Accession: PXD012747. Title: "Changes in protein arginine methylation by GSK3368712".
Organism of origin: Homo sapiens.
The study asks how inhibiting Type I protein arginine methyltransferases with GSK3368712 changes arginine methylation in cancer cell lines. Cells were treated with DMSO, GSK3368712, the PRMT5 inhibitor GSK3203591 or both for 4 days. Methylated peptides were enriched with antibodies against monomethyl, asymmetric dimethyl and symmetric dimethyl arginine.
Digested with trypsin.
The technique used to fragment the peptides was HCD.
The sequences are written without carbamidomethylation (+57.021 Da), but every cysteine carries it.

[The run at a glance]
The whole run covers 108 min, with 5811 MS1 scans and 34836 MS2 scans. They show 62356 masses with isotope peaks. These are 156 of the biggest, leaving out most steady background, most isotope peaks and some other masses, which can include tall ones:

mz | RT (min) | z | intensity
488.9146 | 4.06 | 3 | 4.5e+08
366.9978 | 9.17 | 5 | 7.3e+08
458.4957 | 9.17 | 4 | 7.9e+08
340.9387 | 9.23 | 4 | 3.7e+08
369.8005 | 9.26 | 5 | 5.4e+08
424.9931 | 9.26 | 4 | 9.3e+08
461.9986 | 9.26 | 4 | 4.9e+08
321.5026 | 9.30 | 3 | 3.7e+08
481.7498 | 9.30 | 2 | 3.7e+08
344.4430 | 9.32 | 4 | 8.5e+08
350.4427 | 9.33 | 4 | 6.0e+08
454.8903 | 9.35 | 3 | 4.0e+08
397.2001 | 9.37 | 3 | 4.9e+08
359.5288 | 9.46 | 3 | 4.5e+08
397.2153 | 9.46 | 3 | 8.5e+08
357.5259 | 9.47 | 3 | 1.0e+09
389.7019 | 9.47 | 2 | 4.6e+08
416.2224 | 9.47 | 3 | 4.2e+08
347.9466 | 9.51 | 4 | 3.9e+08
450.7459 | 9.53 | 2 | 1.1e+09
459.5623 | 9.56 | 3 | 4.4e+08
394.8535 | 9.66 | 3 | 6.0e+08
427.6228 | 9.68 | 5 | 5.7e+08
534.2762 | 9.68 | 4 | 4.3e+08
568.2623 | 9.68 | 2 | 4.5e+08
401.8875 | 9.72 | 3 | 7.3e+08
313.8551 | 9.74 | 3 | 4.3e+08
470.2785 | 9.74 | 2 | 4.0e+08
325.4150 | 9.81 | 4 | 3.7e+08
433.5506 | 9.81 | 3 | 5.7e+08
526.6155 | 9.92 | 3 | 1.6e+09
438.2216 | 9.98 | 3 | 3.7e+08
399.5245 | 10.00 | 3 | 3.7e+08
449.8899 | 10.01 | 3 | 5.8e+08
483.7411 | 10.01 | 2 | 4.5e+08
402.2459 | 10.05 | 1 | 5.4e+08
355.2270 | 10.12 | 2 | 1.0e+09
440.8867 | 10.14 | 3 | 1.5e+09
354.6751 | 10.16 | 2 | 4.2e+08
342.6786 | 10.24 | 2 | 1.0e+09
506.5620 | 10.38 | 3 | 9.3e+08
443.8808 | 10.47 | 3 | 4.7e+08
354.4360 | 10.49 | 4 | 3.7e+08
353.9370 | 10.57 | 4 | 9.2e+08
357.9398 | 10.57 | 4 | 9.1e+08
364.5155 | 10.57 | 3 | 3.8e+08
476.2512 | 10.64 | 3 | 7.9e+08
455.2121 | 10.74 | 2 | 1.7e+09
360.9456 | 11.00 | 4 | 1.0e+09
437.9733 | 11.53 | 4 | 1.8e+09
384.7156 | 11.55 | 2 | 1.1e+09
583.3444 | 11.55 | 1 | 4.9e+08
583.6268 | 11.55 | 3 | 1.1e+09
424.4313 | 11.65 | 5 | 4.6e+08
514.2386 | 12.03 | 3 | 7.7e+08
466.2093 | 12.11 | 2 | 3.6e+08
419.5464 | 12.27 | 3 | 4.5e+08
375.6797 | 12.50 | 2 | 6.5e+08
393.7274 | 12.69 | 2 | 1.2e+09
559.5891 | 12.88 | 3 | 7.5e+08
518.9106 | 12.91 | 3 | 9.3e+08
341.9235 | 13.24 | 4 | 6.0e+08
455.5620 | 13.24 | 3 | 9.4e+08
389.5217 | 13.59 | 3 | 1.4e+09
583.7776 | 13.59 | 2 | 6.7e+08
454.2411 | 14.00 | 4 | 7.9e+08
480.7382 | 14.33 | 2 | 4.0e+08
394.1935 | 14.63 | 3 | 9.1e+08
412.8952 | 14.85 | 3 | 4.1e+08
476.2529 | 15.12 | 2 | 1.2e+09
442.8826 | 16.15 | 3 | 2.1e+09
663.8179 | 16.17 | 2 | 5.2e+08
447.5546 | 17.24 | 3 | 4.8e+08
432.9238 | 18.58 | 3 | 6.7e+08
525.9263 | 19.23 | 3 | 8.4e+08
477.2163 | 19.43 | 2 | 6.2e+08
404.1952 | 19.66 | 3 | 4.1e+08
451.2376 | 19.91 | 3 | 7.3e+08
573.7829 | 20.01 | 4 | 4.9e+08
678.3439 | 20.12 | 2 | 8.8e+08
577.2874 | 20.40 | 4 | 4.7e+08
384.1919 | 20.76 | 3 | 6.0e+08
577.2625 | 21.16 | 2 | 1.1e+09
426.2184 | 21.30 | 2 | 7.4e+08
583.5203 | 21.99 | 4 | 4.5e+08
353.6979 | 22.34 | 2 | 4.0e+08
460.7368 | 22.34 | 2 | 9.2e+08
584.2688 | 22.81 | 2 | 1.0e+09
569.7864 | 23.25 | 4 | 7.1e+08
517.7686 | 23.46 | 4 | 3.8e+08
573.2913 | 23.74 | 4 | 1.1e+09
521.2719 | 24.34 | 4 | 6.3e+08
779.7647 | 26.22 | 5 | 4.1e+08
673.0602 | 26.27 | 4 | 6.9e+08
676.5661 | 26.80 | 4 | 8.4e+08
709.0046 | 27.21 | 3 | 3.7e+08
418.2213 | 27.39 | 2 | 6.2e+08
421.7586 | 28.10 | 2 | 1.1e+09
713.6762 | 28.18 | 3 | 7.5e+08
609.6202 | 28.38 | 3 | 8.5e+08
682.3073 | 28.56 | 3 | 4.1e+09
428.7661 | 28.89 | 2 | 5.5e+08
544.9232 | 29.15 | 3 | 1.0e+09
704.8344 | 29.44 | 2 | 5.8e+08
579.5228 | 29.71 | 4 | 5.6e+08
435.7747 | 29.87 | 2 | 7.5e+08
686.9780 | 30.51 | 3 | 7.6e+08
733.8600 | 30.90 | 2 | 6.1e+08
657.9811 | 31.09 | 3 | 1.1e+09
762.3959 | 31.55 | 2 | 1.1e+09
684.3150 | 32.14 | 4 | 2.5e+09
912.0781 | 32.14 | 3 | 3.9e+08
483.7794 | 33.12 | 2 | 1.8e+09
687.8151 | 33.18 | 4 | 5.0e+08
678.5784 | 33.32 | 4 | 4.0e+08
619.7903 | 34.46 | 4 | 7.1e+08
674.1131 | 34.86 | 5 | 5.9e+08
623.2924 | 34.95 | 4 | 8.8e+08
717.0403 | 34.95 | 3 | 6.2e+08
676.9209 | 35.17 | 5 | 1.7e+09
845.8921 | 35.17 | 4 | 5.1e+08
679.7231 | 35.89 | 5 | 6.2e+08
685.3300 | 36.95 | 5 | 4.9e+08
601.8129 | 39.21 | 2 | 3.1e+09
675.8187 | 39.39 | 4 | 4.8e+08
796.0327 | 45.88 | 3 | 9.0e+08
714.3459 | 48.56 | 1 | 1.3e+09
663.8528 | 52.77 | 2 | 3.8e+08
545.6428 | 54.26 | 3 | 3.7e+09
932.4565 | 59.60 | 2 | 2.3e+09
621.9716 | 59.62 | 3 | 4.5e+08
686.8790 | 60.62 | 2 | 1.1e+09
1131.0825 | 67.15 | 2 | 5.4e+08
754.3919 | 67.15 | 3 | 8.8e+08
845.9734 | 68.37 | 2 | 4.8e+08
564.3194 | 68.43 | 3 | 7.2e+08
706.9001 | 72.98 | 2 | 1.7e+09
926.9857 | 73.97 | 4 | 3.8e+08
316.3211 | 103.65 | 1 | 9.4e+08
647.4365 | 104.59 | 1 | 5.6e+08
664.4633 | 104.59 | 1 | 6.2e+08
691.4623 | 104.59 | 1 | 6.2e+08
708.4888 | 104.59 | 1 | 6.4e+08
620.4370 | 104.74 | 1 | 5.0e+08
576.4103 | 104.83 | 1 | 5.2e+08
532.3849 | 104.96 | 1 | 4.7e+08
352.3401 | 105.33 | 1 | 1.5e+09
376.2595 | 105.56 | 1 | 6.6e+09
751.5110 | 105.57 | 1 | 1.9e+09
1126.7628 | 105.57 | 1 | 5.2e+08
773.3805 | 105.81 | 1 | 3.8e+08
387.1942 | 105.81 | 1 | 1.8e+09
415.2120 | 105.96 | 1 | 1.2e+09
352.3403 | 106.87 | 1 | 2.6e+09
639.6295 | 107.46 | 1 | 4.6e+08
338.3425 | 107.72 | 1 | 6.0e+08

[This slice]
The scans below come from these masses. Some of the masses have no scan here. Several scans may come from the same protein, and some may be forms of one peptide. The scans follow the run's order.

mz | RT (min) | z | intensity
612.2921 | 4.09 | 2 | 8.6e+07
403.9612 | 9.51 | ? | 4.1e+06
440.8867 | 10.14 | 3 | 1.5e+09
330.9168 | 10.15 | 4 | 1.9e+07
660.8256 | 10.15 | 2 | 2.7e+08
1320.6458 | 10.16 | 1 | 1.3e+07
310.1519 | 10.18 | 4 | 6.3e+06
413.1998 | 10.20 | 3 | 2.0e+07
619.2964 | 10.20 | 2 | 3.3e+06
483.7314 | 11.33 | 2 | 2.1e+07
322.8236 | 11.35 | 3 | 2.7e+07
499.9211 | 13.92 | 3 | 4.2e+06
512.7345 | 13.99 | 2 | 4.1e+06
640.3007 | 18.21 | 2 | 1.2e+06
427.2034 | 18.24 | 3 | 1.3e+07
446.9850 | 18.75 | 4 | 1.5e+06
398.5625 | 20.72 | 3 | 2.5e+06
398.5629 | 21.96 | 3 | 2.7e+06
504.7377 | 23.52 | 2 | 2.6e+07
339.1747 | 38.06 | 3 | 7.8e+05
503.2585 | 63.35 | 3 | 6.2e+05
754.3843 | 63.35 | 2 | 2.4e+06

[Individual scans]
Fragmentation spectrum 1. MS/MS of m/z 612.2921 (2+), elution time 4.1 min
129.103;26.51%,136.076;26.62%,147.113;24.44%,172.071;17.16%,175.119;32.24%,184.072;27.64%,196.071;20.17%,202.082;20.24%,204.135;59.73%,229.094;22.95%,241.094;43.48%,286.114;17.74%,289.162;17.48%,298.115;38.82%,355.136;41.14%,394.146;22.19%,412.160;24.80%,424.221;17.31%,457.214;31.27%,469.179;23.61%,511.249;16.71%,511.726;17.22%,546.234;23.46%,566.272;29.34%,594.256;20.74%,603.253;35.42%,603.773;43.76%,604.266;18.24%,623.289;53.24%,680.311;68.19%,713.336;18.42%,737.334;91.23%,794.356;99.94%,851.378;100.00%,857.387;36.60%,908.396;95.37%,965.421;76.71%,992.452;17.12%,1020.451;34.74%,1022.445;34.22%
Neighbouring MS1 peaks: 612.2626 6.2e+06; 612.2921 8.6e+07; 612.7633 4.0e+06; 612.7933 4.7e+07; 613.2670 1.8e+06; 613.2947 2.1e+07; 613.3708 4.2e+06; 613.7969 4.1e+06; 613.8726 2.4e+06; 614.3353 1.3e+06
Peptide: GR(+14.02)GGDQQSGYGK 0.99
From: a variant or close relative of Heterogeneous nuclear ribonucleoprotein D0 (HNRNPD, Q14103)
Assignments:
ion	m/z
y1-H2O	129.103
immonium Y	136.076
y1	147.113
y2	204.135
y4	424.221
b5	457.214
y5	511.249
precursor-NH3^2	603.773
b7	713.336
b9	857.387
a10	992.452
b10	1020.451

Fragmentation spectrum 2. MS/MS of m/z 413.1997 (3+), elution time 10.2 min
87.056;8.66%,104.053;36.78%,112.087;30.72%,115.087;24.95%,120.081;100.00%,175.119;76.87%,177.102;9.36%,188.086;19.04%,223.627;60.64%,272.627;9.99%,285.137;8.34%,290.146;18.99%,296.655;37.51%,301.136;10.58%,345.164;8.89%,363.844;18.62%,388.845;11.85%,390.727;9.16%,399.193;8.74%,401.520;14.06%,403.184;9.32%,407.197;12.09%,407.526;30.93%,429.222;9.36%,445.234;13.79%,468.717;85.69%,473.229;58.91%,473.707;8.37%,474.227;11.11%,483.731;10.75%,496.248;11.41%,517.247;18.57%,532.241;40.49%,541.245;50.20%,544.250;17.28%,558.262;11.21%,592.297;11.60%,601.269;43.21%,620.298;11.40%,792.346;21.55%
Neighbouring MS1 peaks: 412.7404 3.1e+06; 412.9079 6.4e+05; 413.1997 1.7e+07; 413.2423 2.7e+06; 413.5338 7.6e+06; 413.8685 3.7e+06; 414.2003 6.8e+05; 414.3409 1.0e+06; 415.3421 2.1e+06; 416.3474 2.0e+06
Peptide: MR(+14.02)GGGFGDRDR 0.99
From: Probable ATP-dependent RNA helicase DDX17 (DDX17, Q92841)
Assignments:
ion	m/z
immonium M	104.053
immonium R-NH3	112.087
immonium F	120.081
y1	175.119
y3^2	223.627
y4-NH3^2	272.627
b2-NH3	285.137
y2	290.146
y5-NH3^2	301.136
y7-NH3^2	403.184
precursor-H2O^3	407.197
precursor-NH3^3	407.526
y3-NH3	429.222
a5	445.234
y9^2	468.717
b5	473.229
b10^2	532.241
y4-NH3	544.250
y5-NH3	601.269
b6	620.298
b8	792.346

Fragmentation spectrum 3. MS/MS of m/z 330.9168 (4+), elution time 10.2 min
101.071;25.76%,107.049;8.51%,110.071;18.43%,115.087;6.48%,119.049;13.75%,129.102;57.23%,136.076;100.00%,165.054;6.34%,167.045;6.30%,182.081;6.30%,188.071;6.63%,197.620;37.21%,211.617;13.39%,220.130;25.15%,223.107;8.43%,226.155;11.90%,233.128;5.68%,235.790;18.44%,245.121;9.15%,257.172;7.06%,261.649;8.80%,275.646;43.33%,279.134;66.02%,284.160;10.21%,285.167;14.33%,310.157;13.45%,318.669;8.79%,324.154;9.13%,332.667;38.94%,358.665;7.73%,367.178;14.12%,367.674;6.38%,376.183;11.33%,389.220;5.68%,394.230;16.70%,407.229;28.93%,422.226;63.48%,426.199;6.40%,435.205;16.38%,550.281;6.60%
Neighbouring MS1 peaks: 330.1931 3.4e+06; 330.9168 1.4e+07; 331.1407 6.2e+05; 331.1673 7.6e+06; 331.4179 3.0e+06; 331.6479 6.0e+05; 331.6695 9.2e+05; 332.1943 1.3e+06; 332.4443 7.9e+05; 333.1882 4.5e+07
Peptide: R(+14.02)GGHQNSYKPY 0.99
From: Heterogeneous nuclear ribonucleoprotein D0 (HNRNPD, Q14103)
Assignments:
ion	m/z
immonium Q	101.071
immonium H	110.071
immonium Y	136.076
y1	182.081
b4^2	211.617
int(KP)	226.155
a3	257.172
b5^2	275.646
y2	279.134
b3	285.167
b6-NH3^2	324.154
b6^2	332.667
b7-H2O^2	367.178
b7-NH3^2	367.674
b7^2	376.183
y3-H2O	389.220
a4	394.230
y3	407.229
b4	422.226
b5	550.281

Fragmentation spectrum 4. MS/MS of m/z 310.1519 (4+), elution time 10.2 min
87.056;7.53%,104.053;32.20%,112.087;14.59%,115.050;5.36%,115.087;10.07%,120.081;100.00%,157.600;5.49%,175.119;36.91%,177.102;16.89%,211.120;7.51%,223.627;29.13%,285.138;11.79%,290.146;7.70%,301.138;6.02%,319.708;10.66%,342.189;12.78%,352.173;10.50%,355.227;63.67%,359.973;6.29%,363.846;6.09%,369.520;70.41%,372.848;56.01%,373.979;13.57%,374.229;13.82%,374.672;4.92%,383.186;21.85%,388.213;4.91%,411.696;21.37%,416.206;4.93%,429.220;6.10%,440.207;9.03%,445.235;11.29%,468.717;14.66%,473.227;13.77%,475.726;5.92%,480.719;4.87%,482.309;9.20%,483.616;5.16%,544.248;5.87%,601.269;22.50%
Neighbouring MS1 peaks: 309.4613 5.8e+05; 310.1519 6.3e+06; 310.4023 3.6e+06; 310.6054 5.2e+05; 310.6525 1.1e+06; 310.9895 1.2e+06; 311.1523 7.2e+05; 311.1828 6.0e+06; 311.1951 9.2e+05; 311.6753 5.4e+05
The same neutral mass as scan 2, at another charge and at about the same time. The peaks in common include that scan's b5, y1, y2, y3^2 and y9^2.
Peptide: MR(+14.02)GGGFGDRDR 0.99
From: Probable ATP-dependent RNA helicase DDX17 (DDX17, Q92841)
Assignments:
ion	m/z
int(GG-CO)	87.056
immonium M	104.053
immonium R-NH3	112.087
int(GG)	115.050
immonium F	120.081
y1	175.119
y3^2	223.627
b2-NH3	285.138
y2	290.146
y5-NH3^2	301.138
int(R(+14.02)GGG)	342.189
y10^3	369.520
y6-NH3^2	374.672
y6^2	383.186
a4	388.213
y7^2	411.696
b4	416.206
y3-NH3	429.220
y8^2	440.207
a5	445.235
y9^2	468.717
b5	473.227
y4-NH3	544.248
y5-NH3	601.269

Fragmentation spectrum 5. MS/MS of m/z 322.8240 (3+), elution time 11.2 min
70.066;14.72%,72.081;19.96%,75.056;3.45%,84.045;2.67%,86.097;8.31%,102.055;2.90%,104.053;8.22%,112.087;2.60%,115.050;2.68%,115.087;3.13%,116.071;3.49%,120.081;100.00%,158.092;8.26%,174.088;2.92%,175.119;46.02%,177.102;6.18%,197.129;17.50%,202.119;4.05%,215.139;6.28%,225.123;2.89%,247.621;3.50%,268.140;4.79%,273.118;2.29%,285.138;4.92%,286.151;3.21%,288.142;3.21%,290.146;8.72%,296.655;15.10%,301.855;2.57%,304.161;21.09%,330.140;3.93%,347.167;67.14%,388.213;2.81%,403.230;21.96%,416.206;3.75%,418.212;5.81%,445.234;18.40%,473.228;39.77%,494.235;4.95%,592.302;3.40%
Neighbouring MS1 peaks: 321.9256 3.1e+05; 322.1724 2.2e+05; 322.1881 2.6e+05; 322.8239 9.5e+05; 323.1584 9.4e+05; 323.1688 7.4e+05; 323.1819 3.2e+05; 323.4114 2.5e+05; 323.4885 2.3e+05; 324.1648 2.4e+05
Compared with scan 2, the neutral mass is about 271.13 Da lighter. Recurring here: that scan's b5, y1 and y2.
Peptide: MR(+14.02)GGGFGDR 0.99
From: Probable ATP-dependent RNA helicase DDX17 (DDX17, Q92841)
Assignments:
ion	m/z
immonium M	104.053
immonium R-NH3	112.087
int(GG)	115.050
immonium F	120.081
y1-NH3	158.092
y3^2	174.088
y1	175.119
y4^2	247.621
y2-NH3	273.118
b2-NH3	285.138
y2	290.146
y3-NH3	330.140
y3	347.167
a4	388.213
b4	416.206
y8^2	418.212
a5	445.234
b5	473.228
y4	494.235

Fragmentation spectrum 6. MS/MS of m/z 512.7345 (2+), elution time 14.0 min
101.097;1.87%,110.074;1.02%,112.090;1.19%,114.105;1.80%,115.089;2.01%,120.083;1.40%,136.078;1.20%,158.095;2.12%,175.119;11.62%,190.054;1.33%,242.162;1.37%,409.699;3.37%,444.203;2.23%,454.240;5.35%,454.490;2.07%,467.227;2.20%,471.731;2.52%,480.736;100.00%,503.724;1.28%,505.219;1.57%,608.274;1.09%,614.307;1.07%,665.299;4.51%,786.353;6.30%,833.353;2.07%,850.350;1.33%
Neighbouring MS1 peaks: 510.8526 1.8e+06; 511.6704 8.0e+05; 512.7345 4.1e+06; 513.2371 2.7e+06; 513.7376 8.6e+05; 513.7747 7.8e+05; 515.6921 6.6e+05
Peptide: (+42.01)-M(+15.99)R(+14.02)GGGFGDR 0.99
From: Probable ATP-dependent RNA helicase DDX17 (DDX17, Q92841)
Assignments:
ion	m/z
immonium F	120.083
y1-NH3	158.095
y1	175.119
b1	190.054
y8-NH3^2	409.699
precursor-CH4SO^2	480.736
precursor-H2O^2	503.724
y6	608.274
b6-CH4SO	614.307
y7	665.299
b8-CH4SO	786.353
b8	850.350

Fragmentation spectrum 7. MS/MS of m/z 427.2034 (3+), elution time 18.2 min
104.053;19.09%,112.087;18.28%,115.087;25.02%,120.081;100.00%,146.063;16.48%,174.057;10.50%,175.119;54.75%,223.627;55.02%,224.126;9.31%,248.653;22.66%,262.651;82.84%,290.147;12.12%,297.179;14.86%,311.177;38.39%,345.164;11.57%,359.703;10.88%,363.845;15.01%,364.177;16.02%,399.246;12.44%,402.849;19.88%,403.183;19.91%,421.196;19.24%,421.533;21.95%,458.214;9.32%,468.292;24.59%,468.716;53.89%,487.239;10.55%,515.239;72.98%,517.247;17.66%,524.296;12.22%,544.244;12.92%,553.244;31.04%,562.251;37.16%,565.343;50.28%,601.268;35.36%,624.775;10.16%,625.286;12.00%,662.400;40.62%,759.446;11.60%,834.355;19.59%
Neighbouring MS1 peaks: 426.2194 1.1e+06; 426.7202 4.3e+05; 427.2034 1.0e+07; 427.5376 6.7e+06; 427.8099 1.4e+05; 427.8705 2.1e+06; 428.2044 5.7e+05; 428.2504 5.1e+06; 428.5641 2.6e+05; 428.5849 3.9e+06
Compared with scan 4, this peptide measures about 42.01 Da heavier. The peaks in common include that scan's y1, y2, y3^2 and y9^2. Shifted by that mass: that scan's b4 to 458.214, b5 to 515.239.
Peptide: (+42.01)-MR(+14.02)GGGFGDRDR 0.99
From: Probable ATP-dependent RNA helicase DDX17 (DDX17, Q92841)
Assignments:
ion	m/z
immonium M	104.053
immonium R-NH3	112.087
immonium F	120.081
a1	146.063
b1	174.057
y1	175.119
y3^2	223.627
y2	290.147
y7-NH3^2	403.183
precursor-H2O^3	421.196
precursor-NH3^3	421.533
b4	458.214
y9^2	468.716
b5	515.239
y4-NH3	544.244
b10^2	553.244
y5-NH3	601.268
b8	834.355

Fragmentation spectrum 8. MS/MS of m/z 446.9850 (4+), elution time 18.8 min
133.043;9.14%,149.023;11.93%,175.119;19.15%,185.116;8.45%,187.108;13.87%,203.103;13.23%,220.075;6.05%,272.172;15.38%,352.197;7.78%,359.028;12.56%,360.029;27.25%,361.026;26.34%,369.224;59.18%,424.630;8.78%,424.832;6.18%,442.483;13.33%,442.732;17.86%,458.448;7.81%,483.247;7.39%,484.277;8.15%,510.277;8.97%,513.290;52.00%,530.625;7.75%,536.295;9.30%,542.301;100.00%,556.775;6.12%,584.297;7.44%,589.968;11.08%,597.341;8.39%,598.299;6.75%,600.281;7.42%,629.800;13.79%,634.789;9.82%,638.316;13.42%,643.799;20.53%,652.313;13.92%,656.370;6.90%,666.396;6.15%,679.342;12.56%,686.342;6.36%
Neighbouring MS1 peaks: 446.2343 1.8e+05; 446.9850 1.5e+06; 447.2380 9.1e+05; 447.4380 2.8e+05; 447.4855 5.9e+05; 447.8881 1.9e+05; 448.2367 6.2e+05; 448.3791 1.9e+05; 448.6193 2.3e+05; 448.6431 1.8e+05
Peptide: CSSSR(+14.02)GGRPGLSSLPPR 0.85; alternatively CSSSRGGR(+14.02)PGLSSLPPR 0.10
From: Ataxin-2-like protein (ATXN2L, Q8WWM7)
Assignments under the best match:
ion	m/z
a1	133.043
y1	175.119
y3^2	185.116
a2	220.075
y2	272.172
y3-NH3	352.197
y3	369.224
precursor-H2O^4	442.483
precursor-NH3^4	442.732
y14^3	484.277
y15^3	513.290
y16^3	542.301
y12^2	597.341
b12-NH3^2	600.281
b13-NH3^2	643.799
b13^2	652.313
y6	656.370

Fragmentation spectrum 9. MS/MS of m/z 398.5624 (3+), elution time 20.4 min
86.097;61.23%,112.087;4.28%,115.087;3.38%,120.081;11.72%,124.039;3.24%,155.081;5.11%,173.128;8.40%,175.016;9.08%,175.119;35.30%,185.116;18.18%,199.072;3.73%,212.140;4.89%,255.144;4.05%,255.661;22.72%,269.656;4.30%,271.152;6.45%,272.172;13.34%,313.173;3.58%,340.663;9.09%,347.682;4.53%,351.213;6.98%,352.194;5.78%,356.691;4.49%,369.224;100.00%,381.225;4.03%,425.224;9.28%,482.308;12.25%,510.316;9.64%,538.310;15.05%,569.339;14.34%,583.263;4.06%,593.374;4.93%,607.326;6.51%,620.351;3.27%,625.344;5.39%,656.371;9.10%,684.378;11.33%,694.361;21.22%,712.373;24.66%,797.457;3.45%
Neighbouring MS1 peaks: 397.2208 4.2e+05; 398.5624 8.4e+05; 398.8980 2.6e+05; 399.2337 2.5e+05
Compared with scan 8, the neutral mass is about 591.25 Da lighter. Recurring here: scan 8's y1, y2, y3, y3^2 and y6. Shifted by that mass, divided by the ion's charge: that scan's b13^2 to 356.691 (b8^2 here).
Peptide: GGRPGLSSLPPR 0.99
From: Ataxin-2-like protein (ATXN2L, Q8WWM7)
Assignments:
ion	m/z
immonium L/I	86.097
immonium R-NH3	112.087
int(PG)	155.081
y1	175.119
y3^2	185.116
y2-NH3	255.144
b6^2	269.656
b3	271.152
y2	272.172
b7^2	313.173
b8-H2O^2	347.682
y3-H2O	351.213
y3-NH3	352.194
b8^2	356.691
y3	369.224
b5	425.224
y4	482.308
a6	510.316
b6	538.310
y5	569.339
b7-H2O	607.326
b7	625.344
y6	656.371
a8	684.378
b8-H2O	694.361
b8	712.373

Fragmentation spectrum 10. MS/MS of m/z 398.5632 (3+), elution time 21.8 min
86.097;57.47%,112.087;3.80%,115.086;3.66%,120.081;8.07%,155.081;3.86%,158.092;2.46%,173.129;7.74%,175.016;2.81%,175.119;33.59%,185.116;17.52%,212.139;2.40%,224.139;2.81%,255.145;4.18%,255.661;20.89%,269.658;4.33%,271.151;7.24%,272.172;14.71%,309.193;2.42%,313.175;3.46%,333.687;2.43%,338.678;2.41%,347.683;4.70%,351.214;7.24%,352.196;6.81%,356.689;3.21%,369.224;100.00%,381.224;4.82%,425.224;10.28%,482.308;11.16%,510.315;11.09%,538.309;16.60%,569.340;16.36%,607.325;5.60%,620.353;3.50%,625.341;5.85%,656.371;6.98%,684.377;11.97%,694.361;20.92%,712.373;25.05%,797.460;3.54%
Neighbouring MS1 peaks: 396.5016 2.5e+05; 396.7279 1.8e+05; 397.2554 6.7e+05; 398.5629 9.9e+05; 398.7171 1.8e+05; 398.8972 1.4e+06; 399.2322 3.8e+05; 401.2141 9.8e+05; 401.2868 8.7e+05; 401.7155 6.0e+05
Same precursor as scan 9. Shared peaks include that scan's b8^2, y1, y2, y3, y3^2, y4, y5 and y6.
Peptide: GGRPGLSSLPPR 0.99
From: Ataxin-2-like protein (ATXN2L, Q8WWM7)
Assignments:
ion	m/z
immonium L/I	86.097
immonium R-NH3	112.087
int(PG)	155.081
y1-NH3	158.092
y1	175.119
y3^2	185.116
y2-NH3	255.145
b6^2	269.658
b3	271.151
y2	272.172
b7^2	313.175
b8-H2O^2	347.683
y3-H2O	351.214
y3-NH3	352.196
b8^2	356.689
y3	369.224
b5	425.224
y4	482.308
a6	510.315
b6	538.309
y5	569.340
b7-H2O	607.325
b7	625.341
y6	656.371
a8	684.377
b8-H2O	694.361
b8	712.373

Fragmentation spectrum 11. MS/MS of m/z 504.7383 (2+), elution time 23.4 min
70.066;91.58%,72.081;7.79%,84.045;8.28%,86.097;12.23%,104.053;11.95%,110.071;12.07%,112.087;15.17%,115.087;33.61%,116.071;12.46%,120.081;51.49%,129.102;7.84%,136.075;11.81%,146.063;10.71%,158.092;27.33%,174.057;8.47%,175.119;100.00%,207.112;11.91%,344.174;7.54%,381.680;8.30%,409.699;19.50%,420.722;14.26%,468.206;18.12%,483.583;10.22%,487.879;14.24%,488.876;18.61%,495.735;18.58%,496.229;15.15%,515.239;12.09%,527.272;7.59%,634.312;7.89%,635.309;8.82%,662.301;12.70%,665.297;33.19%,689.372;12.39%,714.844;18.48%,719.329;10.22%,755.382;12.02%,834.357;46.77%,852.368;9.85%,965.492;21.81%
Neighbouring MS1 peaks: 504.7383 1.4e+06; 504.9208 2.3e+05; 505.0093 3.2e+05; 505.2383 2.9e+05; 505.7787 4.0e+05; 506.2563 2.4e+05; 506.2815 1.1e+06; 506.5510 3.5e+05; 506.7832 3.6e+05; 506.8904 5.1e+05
Against scan 6, this peptide measures about 15.99 Da lighter. Recurring here: scan 6's y1 and y7. Shifted by that mass: scan 6's b1 to 174.057, b8 to 834.357.
Peptide: (+42.01)-MR(+14.02)GGGFGDR 0.99
From: Probable ATP-dependent RNA helicase DDX17 (DDX17, Q92841)
Assignments:
ion	m/z
immonium M	104.053
immonium R-NH3	112.087
immonium F	120.081
a1	146.063
y1-NH3	158.092
b1	174.057
y1	175.119
b2	344.174
y8-NH3^2	409.699
precursor-H2O^2	495.735
precursor-NH3^2	496.229
b5	515.239
a6	634.312
b6	662.301
y7	665.297
b7	719.329
b8	834.357

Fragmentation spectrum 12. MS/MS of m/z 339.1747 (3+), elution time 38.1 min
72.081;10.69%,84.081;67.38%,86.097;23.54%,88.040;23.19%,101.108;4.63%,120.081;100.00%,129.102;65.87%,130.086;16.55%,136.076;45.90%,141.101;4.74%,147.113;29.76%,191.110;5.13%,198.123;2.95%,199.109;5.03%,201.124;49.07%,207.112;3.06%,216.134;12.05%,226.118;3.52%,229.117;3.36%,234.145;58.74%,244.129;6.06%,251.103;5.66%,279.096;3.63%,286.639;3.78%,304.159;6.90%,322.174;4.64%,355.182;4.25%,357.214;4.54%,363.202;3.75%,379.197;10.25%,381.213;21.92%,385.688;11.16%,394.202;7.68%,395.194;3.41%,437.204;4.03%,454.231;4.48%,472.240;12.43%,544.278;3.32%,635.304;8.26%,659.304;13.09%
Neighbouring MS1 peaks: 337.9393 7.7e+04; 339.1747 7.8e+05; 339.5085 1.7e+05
Peptide: DLKDYFSK 0.99
From: Heterogeneous nuclear ribonucleoprotein D0 (HNRNPD, Q14103)
Assignments:
ion	m/z
immonium K-NH3	84.081
immonium L/I	86.097
a1	88.040
immonium K	101.108
immonium F	120.081
y1-H2O	129.102
y1-NH3	130.086
immonium Y	136.076
y1	147.113
y3^2	191.110
a2	201.124
y2-H2O	216.134
b2	229.117
y2	234.145
int(KD)	244.129
int(DY-CO)	251.103
int(DY)	279.096
b3	357.214
y3-H2O	363.202
y3	381.213
y6-NH3^2	385.688
y6^2	394.202
b4-H2O	454.231
b4	472.240
y4	544.278
b5	635.304
y5	659.304

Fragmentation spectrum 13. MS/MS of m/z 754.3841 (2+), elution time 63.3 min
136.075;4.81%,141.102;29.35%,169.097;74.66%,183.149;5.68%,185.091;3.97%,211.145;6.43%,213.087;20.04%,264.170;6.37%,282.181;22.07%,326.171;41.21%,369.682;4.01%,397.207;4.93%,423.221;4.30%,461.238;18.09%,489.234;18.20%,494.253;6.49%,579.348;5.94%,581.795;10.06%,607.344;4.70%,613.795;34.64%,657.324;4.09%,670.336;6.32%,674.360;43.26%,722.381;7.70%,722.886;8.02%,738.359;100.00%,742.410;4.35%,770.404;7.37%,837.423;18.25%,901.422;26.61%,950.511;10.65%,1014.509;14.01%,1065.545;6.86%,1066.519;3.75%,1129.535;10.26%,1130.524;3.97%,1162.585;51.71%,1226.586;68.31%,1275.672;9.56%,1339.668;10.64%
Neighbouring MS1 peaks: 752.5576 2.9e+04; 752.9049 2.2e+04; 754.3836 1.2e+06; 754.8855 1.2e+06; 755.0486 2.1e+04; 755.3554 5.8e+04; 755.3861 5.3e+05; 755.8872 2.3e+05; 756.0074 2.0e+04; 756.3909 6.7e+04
Peptide: APLPDLYPFGTM(+15.99)R(+14.02) 0.99
From: Probable ATP-dependent RNA helicase DDX17 (DDX17, Q92841)
Assignments:
ion	m/z
immonium Y	136.075
a2	141.102
b2	169.097
int(PL-CO)	183.149
int(PD-CO)	185.091
int(PL)	211.145
int(PD)	213.087
b3-H2O	264.170
b3	282.181
int(LPD)	326.171
y6^2	369.682
int(PLPD)	423.221
int(PDLY)	489.234
b5	494.253
a6	579.348
y10-CH4SO^2	581.795
b6	607.344
y10^2	613.795
y11^2	670.336
y6-CH4SO	674.360
precursor-CH4SO^2	722.381
precursor-CH4SO^2+i	722.886
y6	738.359
a7	742.410
b7	770.404
y7-CH4SO	837.423
y7	901.422
y8-CH4SO	950.511
y8	1014.509
y9	1129.535
y10-CH4SO	1162.585
y10	1226.586
y11-CH4SO	1275.672
y11	1339.668

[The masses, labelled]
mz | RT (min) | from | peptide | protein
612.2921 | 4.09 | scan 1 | GR(+14.02)GGDQQSGYGK | a variant or close relative of HNRNPD
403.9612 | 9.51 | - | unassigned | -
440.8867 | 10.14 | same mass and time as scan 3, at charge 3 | R(+14.02)GGHQNSYKPY | HNRNPD
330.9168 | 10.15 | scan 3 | R(+14.02)GGHQNSYKPY | HNRNPD
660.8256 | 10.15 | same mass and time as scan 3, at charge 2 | R(+14.02)GGHQNSYKPY | HNRNPD
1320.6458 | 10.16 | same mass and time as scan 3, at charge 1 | R(+14.02)GGHQNSYKPY | HNRNPD
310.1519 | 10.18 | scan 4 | MR(+14.02)GGGFGDRDR | DDX17
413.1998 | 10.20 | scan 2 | MR(+14.02)GGGFGDRDR | DDX17
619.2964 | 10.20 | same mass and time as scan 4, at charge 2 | MR(+14.02)GGGFGDRDR | DDX17
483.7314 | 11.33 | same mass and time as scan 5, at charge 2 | MR(+14.02)GGGFGDR | DDX17
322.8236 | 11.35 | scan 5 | MR(+14.02)GGGFGDR | DDX17
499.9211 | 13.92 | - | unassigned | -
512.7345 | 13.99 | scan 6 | (+42.01)-M(+15.99)R(+14.02)GGGFGDR | DDX17
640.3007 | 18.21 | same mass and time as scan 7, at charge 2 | (+42.01)-MR(+14.02)GGGFGDRDR | DDX17
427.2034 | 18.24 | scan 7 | (+42.01)-MR(+14.02)GGGFGDRDR | DDX17
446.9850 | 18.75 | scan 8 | CSSSR(+14.02)GGRPGLSSLPPR (site uncertain) | ATXN2L
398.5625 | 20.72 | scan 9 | GGRPGLSSLPPR | ATXN2L
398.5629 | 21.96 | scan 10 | GGRPGLSSLPPR | ATXN2L
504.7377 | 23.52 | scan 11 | (+42.01)-MR(+14.02)GGGFGDR | DDX17
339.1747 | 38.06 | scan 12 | DLKDYFSK | HNRNPD
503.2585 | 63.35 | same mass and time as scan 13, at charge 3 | APLPDLYPFGTM(+15.99)R(+14.02) | DDX17
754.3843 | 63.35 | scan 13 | APLPDLYPFGTM(+15.99)R(+14.02) | DDX17

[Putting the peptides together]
- Scans 1, 3 and 12: 3 peptides of Heterogeneous nuclear ribonucleoprotein D0 (HNRNPD, Q14103) or of its close relatives.
- Scans 2, 4, 5, 6, 7, 11 and 13: 3 peptides of Probable ATP-dependent RNA helicase DDX17 (DDX17, Q92841). These scans cover residues 69-90 of its 729 residues.
- Scans 8, 9 and 10: 2 peptides of Ataxin-2-like protein (ATXN2L, Q8WWM7). These scans cover residues 366-382 of its 1075 residues.